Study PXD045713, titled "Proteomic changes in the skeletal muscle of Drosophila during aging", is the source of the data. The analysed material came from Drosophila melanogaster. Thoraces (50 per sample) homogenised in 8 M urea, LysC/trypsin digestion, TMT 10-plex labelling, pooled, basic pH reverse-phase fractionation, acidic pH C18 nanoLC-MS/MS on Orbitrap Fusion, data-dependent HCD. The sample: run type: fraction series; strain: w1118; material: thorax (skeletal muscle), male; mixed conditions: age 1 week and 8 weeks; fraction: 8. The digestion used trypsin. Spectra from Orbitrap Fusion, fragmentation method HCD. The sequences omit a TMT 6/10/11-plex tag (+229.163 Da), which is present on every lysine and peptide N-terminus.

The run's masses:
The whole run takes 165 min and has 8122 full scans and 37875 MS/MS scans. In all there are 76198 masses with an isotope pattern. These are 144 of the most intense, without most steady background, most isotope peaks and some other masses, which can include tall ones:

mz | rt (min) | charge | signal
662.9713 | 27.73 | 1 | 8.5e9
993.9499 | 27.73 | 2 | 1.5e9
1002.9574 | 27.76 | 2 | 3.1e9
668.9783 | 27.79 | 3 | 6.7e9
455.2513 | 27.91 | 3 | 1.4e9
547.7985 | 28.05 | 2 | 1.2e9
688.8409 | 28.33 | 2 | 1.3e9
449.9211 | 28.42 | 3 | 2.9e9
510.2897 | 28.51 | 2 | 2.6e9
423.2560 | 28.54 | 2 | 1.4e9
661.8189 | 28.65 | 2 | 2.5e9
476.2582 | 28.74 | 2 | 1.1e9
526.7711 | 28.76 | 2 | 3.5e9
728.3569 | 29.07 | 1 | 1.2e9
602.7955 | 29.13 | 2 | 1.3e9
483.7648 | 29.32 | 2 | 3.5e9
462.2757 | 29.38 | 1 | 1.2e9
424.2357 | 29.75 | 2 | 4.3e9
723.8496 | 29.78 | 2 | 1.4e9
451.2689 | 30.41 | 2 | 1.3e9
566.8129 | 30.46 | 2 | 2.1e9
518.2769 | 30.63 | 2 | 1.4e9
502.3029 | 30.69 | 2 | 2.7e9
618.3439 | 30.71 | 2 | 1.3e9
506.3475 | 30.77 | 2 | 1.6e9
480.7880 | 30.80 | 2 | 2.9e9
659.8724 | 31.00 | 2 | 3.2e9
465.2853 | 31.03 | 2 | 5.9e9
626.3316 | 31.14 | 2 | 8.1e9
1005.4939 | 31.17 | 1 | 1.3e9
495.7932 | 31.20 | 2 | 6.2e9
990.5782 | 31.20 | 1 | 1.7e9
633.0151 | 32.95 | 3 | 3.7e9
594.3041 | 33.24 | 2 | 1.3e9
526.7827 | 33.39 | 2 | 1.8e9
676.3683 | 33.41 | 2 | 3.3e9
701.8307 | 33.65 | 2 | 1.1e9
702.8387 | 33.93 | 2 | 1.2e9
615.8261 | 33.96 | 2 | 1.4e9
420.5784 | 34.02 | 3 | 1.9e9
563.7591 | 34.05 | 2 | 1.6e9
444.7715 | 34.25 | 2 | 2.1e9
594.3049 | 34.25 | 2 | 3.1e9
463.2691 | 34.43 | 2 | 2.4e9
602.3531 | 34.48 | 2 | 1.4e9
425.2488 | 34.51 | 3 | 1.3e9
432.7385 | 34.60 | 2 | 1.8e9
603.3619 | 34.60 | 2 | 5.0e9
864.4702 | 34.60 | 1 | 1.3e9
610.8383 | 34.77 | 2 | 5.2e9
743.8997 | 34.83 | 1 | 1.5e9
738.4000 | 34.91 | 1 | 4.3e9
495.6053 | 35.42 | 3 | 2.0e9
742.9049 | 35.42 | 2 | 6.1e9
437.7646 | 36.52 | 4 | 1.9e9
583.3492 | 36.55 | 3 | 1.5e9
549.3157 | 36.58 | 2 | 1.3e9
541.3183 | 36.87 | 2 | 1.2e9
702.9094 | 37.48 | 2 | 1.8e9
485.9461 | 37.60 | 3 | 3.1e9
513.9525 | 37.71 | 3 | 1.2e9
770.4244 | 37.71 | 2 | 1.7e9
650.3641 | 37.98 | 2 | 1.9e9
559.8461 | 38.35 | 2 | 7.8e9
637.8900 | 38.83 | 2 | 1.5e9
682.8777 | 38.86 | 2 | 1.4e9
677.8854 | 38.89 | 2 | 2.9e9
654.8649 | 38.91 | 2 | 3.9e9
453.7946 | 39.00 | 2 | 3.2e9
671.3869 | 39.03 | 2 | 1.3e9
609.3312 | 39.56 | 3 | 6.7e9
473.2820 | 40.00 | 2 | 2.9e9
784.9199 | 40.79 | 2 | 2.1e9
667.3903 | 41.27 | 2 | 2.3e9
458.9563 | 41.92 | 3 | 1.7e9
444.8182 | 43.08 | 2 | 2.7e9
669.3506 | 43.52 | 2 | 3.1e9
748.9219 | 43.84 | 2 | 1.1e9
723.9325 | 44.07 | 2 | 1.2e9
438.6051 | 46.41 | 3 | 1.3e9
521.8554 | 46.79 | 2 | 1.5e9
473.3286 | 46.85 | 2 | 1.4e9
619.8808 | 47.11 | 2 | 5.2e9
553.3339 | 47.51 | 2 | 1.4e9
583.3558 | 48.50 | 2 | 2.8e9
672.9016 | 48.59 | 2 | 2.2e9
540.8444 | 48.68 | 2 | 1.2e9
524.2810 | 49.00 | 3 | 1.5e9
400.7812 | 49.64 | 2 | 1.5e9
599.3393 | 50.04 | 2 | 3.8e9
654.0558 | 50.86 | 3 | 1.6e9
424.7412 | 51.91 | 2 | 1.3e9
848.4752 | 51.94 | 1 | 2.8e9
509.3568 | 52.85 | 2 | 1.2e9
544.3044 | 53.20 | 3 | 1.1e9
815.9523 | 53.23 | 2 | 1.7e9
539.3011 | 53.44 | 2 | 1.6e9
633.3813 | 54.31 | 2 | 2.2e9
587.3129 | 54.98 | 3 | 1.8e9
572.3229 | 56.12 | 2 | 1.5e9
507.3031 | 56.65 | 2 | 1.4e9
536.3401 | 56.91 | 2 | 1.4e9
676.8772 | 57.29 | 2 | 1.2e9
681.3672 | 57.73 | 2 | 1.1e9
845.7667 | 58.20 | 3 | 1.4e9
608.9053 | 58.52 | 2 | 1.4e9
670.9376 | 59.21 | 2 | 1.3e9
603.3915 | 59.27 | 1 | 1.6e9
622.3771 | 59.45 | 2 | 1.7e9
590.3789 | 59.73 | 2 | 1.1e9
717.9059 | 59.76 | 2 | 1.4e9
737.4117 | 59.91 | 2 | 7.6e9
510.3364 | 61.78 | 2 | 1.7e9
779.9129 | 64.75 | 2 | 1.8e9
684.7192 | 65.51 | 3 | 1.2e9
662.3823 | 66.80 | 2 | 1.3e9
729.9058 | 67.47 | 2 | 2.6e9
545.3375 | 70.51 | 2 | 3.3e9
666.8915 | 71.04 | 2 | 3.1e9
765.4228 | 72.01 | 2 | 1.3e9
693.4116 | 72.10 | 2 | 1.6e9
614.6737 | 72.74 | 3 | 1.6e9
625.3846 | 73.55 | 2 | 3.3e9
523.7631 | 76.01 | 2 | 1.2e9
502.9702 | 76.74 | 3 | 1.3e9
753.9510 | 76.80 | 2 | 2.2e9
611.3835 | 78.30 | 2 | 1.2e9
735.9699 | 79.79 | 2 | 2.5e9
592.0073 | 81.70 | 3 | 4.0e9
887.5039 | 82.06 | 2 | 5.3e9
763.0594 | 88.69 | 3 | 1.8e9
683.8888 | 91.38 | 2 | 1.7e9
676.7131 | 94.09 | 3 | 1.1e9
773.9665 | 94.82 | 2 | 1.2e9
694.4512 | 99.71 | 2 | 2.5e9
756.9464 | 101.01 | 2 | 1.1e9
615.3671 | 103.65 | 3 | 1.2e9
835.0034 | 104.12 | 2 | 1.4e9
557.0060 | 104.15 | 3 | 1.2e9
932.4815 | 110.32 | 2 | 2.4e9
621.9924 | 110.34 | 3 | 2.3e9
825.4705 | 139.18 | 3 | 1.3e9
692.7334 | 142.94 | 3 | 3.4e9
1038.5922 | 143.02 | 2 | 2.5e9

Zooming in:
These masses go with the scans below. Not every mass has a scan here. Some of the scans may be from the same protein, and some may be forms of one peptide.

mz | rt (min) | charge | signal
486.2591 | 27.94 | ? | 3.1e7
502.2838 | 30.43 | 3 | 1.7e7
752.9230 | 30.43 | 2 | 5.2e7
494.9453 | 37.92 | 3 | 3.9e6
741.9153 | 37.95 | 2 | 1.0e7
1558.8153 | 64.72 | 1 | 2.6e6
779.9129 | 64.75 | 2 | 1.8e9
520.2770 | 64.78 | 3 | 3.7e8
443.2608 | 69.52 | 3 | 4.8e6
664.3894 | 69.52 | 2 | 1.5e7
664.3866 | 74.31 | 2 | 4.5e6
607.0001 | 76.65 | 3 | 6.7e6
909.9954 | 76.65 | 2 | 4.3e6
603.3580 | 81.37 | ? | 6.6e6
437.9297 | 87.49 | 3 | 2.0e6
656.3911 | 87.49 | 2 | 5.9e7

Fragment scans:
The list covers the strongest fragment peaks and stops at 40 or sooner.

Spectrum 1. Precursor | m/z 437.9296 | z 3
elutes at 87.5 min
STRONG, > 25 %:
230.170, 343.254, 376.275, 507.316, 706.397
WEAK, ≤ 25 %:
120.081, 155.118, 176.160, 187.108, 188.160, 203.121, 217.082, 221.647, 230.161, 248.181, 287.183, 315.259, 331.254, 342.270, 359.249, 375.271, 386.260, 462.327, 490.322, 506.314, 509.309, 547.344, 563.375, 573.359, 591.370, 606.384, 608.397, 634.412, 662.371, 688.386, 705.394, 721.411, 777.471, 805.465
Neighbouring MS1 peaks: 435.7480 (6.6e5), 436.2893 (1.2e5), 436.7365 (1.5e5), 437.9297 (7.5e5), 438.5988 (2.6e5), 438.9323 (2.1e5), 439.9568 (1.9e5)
Ions assigned: 376.28 = y1+ +K | 507.32 = y2+ +M | 606.38 = y3+ +V | 721.41 = y4+ +D | 343.25 = b1+ +I | 490.32 = b2+ +F | 591.37 = b3+ +T | 706.40 = b4+ +D | 805.47 = b5+ +V | 359.25 = y1-NH3+ | 573.36 = b3-H2O+ | 688.39 = b4-H2O+ | 315.26 = a1+ | 462.33 = a2+ | 563.38 = a3+ | 777.47 = a5+ | 217.08 = int TD | 120.08 = F immonium | 230.17 = tag ion
Proposed sequence: IFTDVMK
Probability correct: 99%

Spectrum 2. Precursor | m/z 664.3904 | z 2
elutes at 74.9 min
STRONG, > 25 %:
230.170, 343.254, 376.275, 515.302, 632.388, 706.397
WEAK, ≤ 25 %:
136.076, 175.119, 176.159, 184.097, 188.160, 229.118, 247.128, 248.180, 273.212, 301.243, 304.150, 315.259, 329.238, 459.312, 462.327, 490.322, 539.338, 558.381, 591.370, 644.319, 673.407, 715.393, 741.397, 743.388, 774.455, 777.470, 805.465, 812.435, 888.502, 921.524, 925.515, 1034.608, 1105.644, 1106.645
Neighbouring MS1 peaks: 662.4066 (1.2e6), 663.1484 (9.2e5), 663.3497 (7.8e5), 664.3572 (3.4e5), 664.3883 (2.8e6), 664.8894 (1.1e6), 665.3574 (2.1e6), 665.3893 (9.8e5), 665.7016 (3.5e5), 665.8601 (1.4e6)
Against scan 1, this peptide measures about 16.00 Da heavier. Shared peaks include that scan's b1+, b2+, b3+, b4+, b5+ and y1+.
Ions assigned: 376.28 = y1+ +K | 343.25 = b1+ +I | 490.32 = b2+ +F | 591.37 = b3+ +T | 706.40 = b4+ +D | 805.47 = b5+ +V | 459.31 = y2-CH4SO+ | 558.38 = y3-CH4SO+ | 673.41 = y4-CH4SO+ | 774.46 = y5-CH4SO+ | 921.52 = y6-CH4SO+ | 888.50 = b6-CH4SO+ | 315.26 = a1+ | 462.33 = a2+ | 777.47 = a5+ | 632.39 = precursor-CH4SO++ | 230.17 = tag ion
Proposed sequence: IFTDVM[Oxidation]K
Probability correct: 99%

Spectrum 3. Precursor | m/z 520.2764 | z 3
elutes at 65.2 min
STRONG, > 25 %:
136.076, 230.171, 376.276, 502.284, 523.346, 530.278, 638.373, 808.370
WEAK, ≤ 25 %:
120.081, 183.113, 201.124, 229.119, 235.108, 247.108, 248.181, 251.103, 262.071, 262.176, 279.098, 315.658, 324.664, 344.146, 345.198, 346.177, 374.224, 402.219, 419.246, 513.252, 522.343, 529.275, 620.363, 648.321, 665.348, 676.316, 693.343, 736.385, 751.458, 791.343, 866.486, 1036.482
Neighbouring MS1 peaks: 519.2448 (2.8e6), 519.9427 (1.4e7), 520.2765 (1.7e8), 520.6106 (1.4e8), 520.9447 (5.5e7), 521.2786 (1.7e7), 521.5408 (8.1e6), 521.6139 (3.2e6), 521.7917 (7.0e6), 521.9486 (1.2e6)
Ions assigned: 376.28 = y1+ +K | 523.35 = y2+ +F | 262.18 = y2++ | 638.37 = y3+ +D | 751.46 = y4+ +L | 866.49 = y5+ +D | 345.20 = b1+ +D | 402.22 = b2+ +G | 530.28 = b3+ +Q | 693.34 = b4+ +Y | 808.37 = b5+ +D | 1036.48 = b7+ +LD | 620.36 = y3-H2O+ | 513.25 = b3-NH3+ | 676.32 = b4-NH3+ | 791.34 = b5-NH3+ | 374.22 = a2+ | 502.28 = a3+ | 665.35 = a4+ | 201.12 = int DL-CO | 229.12 = int DL | 251.10 = int YD-CO | 279.10 = int YD | 344.15 = int DLD | 120.08 = F immonium | 136.08 = Y immonium | 230.17 = tag ion
Proposed sequence: DGQYDLDFK
Probability correct: 99%

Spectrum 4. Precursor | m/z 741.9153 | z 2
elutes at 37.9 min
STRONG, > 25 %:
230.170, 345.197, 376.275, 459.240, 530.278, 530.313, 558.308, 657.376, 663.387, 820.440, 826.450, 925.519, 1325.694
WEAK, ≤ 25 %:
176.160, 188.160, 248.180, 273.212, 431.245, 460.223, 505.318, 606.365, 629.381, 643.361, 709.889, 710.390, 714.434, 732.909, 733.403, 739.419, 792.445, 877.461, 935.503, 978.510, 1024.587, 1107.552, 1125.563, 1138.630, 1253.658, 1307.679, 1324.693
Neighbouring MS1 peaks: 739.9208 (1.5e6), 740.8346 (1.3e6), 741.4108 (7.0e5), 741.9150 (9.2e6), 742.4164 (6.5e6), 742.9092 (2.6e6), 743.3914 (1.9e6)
Ions assigned: 376.28 = y1+ +K | 505.32 = y2+ +E | 606.37 = y3+ +T | 663.39 = y4+ +G | 826.45 = y5+ +Y | 925.52 = y6+ +V | 1024.59 = y7+ +V | 1138.63 = y8+ +N | 345.20 = b1+ +D | 459.24 = b2+ +N | 558.31 = b3+ +V | 657.38 = b4+ +V | 820.44 = b5+ +Y | 877.46 = b6+ +G | 978.51 = b7+ +T | 1107.55 = b8+ +E | 431.25 = a2+ | 530.31 = a3+ | 629.38 = a4+ | 792.45 = a5+ | 732.91 = precursor-H2O++ | 733.40 = precursor-NH3++ | 230.17 = tag ion
Proposed sequence: DNVVYGTEK
Probability correct: 99%

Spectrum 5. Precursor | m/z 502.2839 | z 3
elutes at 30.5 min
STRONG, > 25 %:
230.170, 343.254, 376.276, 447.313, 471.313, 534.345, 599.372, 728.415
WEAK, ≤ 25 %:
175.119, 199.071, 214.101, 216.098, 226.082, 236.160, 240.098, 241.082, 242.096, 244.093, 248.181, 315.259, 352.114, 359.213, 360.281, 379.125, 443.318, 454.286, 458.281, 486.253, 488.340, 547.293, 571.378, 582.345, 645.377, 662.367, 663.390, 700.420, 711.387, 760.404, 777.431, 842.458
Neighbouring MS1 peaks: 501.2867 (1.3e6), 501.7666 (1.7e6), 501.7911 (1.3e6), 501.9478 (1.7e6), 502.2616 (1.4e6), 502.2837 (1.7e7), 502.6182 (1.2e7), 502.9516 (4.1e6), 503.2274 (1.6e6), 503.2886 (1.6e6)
Ions assigned: 376.28 = y1+ +K | 447.31 = y2+ +A | 534.35 = y3+ +S | 663.39 = y4+ +E | 777.43 = y5+ +N | 343.25 = b1+ +I | 471.31 = b2+ +Q | 599.37 = b3+ +Q | 728.42 = b4+ +E | 842.46 = b5+ +N | 645.38 = y4-H2O+ | 760.40 = y5-NH3+ | 454.29 = b2-NH3+ | 582.35 = b3-NH3+ | 711.39 = b4-NH3+ | 315.26 = a1+ | 443.32 = a2+ | 571.38 = a3+ | 700.42 = a4+ | 216.10 = int EN-CO | 226.08 = int EN-H2O | 244.09 = int EN | 230.17 = tag ion
Proposed sequence: IQQENESAK
Probability correct: 99%

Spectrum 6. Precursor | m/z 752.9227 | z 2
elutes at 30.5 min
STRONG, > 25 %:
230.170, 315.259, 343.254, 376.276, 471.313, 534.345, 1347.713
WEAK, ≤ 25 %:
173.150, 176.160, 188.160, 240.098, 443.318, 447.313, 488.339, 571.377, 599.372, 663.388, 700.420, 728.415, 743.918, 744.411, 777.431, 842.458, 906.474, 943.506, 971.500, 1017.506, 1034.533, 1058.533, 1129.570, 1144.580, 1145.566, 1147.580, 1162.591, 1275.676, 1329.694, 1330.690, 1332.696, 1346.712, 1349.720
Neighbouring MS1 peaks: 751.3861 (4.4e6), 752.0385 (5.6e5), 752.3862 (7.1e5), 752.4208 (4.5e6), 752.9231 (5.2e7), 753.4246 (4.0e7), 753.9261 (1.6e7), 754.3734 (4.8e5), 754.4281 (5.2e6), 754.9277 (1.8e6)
Same neutral mass as scan 5, in a different charge state and at about the same time. The peaks in common include scan 5's b3+, b4+, b5+, y1+, y2+, y3+, y4+ and y5+.
Ions assigned: 376.28 = y1+ +K | 447.31 = y2+ +A | 534.35 = y3+ +S | 663.39 = y4+ +E | 777.43 = y5+ +N | 906.47 = y6+ +E | 1034.53 = y7+ +Q | 1162.59 = y8+ +Q | 343.25 = b1+ +I | 471.31 = b2+ +Q | 599.37 = b3+ +Q | 728.42 = b4+ +E | 842.46 = b5+ +N | 971.50 = b6+ +E | 1058.53 = b7+ +S | 1129.57 = b8+ +A | 1017.51 = y7-NH3+ | 1144.58 = y8-H2O+ | 1145.57 = y8-NH3+ | 315.26 = a1+ | 443.32 = a2+ | 571.38 = a3+ | 700.42 = a4+ | 943.51 = a6+ | 743.92 = precursor-H2O++ | 744.41 = precursor-NH3++ | 230.17 = tag ion
Proposed sequence: IQQENESAK
Probability correct: 99%

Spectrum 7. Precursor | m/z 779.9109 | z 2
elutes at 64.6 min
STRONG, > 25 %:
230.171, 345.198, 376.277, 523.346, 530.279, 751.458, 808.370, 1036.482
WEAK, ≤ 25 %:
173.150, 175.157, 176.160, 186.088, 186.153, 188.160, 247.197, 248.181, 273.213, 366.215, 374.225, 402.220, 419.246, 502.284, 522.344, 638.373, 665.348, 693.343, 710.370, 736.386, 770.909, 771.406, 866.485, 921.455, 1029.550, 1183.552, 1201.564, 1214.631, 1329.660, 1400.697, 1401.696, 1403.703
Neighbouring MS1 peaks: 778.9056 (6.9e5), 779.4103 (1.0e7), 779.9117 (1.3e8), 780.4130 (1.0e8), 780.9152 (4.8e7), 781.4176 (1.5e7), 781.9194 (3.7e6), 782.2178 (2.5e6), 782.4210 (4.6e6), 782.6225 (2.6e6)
The same neutral mass as scan 3, in a different charge state. Recurring here: scan 3's b4+, b5+, b7+, y1+, y2+, y3+, y4+ and y5+.
Ions assigned: 376.28 = y1+ +K | 523.35 = y2+ +F | 638.37 = y3+ +D | 751.46 = y4+ +L | 866.49 = y5+ +D | 1029.55 = y6+ +Y | 1214.63 = y8+ +GQ | 345.20 = b1+ +D | 402.22 = b2+ +G | 530.28 = b3+ +Q | 693.34 = b4+ +Y | 808.37 = b5+ +D | 921.46 = b6+ +L | 1036.48 = b7+ +D | 1183.55 = b8+ +F | 374.23 = a2+ | 502.28 = a3+ | 665.35 = a4+ | 770.91 = precursor-H2O++ | 771.41 = precursor-NH3++ | 186.09 = int GQ | 230.17 = tag ion
Proposed sequence: DGQYDLDFK
Probability correct: 99%

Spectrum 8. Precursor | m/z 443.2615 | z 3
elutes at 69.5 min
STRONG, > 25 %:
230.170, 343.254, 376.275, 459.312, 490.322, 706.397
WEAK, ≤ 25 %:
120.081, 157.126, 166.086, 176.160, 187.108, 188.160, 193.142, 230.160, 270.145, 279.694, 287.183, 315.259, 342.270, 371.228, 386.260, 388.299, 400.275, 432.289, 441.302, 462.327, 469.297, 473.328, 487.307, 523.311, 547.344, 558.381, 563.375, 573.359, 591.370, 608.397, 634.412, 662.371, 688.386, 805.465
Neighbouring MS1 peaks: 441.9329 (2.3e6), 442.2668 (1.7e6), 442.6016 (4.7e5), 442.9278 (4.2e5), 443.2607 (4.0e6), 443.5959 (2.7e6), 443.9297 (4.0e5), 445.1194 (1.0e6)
The same neutral mass as scan 2, at another charge, but 5 min earlier. Recurring here: scan 2's b1+, b2+, b3+, b4+, b5+ and y1+.
Ions assigned: 376.28 = y1+ +K | 523.31 = y2+ +M[Oxidation] | 343.25 = b1+ +I | 490.32 = b2+ +F | 591.37 = b3+ +T | 706.40 = b4+ +D | 805.47 = b5+ +V | 459.31 = y2-CH4SO+ | 558.38 = y3-CH4SO+ | 573.36 = b3-H2O+ | 688.39 = b4-H2O+ | 315.26 = a1+ | 462.33 = a2+ | 563.38 = a3+ | 120.08 = F immonium | 230.17 = tag ion
Proposed sequence: IFTDVM[Oxidation]K
Probability correct: 99%

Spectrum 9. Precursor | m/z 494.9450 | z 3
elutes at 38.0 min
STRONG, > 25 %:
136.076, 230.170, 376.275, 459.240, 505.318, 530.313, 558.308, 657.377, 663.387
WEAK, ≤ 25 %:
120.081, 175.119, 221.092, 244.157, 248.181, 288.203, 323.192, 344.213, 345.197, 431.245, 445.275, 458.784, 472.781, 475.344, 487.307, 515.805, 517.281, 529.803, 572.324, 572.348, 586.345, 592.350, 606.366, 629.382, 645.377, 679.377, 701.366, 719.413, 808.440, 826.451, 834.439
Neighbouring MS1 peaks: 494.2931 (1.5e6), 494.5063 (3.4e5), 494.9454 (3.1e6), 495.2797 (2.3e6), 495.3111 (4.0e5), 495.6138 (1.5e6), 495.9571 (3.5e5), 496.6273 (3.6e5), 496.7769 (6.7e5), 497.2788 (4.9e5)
Same neutral mass as scan 4, in a different charge state and at about the same time. Shared peaks include that scan's b2+, b3+, b4+, y1+, y2+, y3+, y4+ and y5+.
Ions assigned: 376.28 = y1+ +K | 505.32 = y2+ +E | 606.37 = y3+ +T | 663.39 = y4+ +G | 826.45 = y5+ +Y | 345.20 = b1+ +D | 459.24 = b2+ +N | 558.31 = b3+ +V | 657.38 = b4+ +V | 487.31 = y2-H2O+ | 244.16 = y2-H2O++ | 645.38 = y4-H2O+ | 323.19 = y4-H2O++ | 808.44 = y5-H2O+ | 431.25 = a2+ | 530.31 = a3+ | 629.38 = a4+ | 221.09 = int YG | 136.08 = Y immonium | 230.17 = tag ion
Proposed sequence: DNVVYGTEK
Probability correct: 99%

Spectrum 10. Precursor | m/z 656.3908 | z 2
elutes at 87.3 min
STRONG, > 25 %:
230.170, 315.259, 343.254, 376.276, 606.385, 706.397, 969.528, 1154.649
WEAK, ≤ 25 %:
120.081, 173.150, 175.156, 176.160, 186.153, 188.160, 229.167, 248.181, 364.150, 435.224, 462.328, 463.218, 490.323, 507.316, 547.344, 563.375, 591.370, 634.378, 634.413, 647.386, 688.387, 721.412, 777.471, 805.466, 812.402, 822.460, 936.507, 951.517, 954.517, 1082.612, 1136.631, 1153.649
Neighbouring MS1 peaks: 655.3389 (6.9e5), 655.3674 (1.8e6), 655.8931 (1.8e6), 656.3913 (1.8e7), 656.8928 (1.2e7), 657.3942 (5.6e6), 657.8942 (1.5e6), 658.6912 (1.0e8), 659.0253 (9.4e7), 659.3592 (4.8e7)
The same neutral mass as scan 1, in a different charge state and at about the same time. Shared peaks include scan 1's b2+, b3+, b4+, b5+, y1+, y2+, y3+ and y4+.
Ions assigned: 376.28 = y1+ +K | 507.32 = y2+ +M | 606.39 = y3+ +V | 721.41 = y4+ +D | 822.46 = y5+ +T | 969.53 = y6+ +F | 343.25 = b1+ +I | 490.32 = b2+ +F | 591.37 = b3+ +T | 706.40 = b4+ +D | 805.47 = b5+ +V | 936.51 = b6+ +M | 951.52 = y6-H2O+ | 688.39 = b4-H2O+ | 315.26 = a1+ | 462.33 = a2+ | 563.38 = a3+ | 777.47 = a5+ | 647.39 = precursor-H2O++ | 364.15 = int FTD | 463.22 = int FTDV | 120.08 = F immonium | 230.17 = tag ion
Proposed sequence: IFTDVMK
Probability correct: 99%

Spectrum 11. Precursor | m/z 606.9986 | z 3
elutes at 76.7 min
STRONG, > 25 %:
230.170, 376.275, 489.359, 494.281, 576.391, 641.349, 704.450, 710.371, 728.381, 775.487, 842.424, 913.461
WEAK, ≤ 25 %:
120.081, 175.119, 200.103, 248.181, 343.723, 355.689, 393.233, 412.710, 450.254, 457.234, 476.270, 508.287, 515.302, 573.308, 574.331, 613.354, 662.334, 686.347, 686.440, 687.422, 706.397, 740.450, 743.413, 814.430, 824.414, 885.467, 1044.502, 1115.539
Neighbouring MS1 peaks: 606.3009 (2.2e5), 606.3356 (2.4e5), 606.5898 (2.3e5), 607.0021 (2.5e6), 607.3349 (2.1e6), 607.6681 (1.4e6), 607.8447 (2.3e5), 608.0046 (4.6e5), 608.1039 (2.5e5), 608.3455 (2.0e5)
Ions assigned: 376.28 = y1+ +K | 489.36 = y2+ +I | 576.39 = y3+ +S | 704.45 = y4+ +Q | 775.49 = y5+ +A | 393.23 = b1+ +Y | 494.28 = b2+ +T | 641.35 = b3+ +F | 728.38 = b4+ +S | 842.42 = b5+ +N | 913.46 = b6+ +A | 1044.50 = b7+ +M | 1115.54 = b8+ +A | 686.44 = y4-H2O+ | 687.42 = y4-NH3+ | 343.72 = y4-H2O++ | 476.27 = b2-H2O+ | 710.37 = b4-H2O+ | 824.41 = b5-H2O+ | 613.35 = a3+ | 814.43 = a5+ | 885.47 = a6+ | 200.10 = int AQ | 120.08 = F immonium | 230.17 = tag ion
Proposed sequence: YTFSNAMAQSIK
Probability correct: 99%

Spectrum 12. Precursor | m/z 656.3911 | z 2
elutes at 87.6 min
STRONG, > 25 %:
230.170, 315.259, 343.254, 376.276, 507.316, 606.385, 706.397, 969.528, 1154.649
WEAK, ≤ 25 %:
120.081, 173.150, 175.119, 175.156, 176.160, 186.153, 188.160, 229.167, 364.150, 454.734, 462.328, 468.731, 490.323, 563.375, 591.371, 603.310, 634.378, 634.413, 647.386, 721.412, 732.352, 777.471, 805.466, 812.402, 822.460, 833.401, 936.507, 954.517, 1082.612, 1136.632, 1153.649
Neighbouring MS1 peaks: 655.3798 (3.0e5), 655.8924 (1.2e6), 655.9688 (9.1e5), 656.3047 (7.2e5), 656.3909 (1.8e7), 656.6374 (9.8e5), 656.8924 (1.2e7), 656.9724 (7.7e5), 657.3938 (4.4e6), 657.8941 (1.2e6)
Same precursor as scan 10 and at about the same time. The peaks in common include that scan's b5+, b6+, y1+, y2+, y3+, y4+, y5+ and y6+.
Ions assigned: 376.28 = y1+ +K | 507.32 = y2+ +M | 606.39 = y3+ +V | 721.41 = y4+ +D | 822.46 = y5+ +T | 969.53 = y6+ +F | 343.25 = b1+ +I | 490.32 = b2+ +F | 591.37 = b3+ +T | 706.40 = b4+ +D | 805.47 = b5+ +V | 936.51 = b6+ +M | 315.26 = a1+ | 462.33 = a2+ | 563.38 = a3+ | 777.47 = a5+ | 647.39 = precursor-H2O++ | 364.15 = int FTD | 120.08 = F immonium | 230.17 = tag ion
Proposed sequence: IFTDVMK
Probability correct: 99%

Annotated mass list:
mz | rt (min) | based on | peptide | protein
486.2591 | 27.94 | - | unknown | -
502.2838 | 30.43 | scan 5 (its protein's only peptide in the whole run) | IQQENESAK | Khc (rests on one peptide)
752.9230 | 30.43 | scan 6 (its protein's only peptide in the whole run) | IQQENESAK | Khc (rests on one peptide)
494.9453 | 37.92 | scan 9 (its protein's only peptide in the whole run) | DNVVYGTEK | Irc (rests on one peptide)
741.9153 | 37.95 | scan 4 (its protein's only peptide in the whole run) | DNVVYGTEK | Irc (rests on one peptide)
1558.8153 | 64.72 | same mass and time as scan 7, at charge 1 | DGQYDLDFK | Eno
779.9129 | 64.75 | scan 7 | DGQYDLDFK | Eno
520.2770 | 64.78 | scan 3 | DGQYDLDFK | Eno
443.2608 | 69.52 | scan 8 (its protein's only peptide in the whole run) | IFTDVM[Oxidation]K | Ttc19 (rests on one peptide)
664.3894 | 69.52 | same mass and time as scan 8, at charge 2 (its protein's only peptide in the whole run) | IFTDVM[Oxidation]K | Ttc19 (rests on one peptide)
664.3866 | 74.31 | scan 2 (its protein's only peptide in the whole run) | IFTDVM[Oxidation]K | Ttc19 (rests on one peptide)
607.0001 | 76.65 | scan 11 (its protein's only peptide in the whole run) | YTFSNAMAQSIK | GM02445p (Q9VXQ8) (rests on one peptide)
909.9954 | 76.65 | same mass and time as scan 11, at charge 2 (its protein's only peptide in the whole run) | YTFSNAMAQSIK | GM02445p (Q9VXQ8) (rests on one peptide)
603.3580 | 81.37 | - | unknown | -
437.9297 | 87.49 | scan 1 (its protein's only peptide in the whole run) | IFTDVMK | Ttc19 (rests on one peptide)
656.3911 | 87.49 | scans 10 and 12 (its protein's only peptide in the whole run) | IFTDVMK | Ttc19 (rests on one peptide)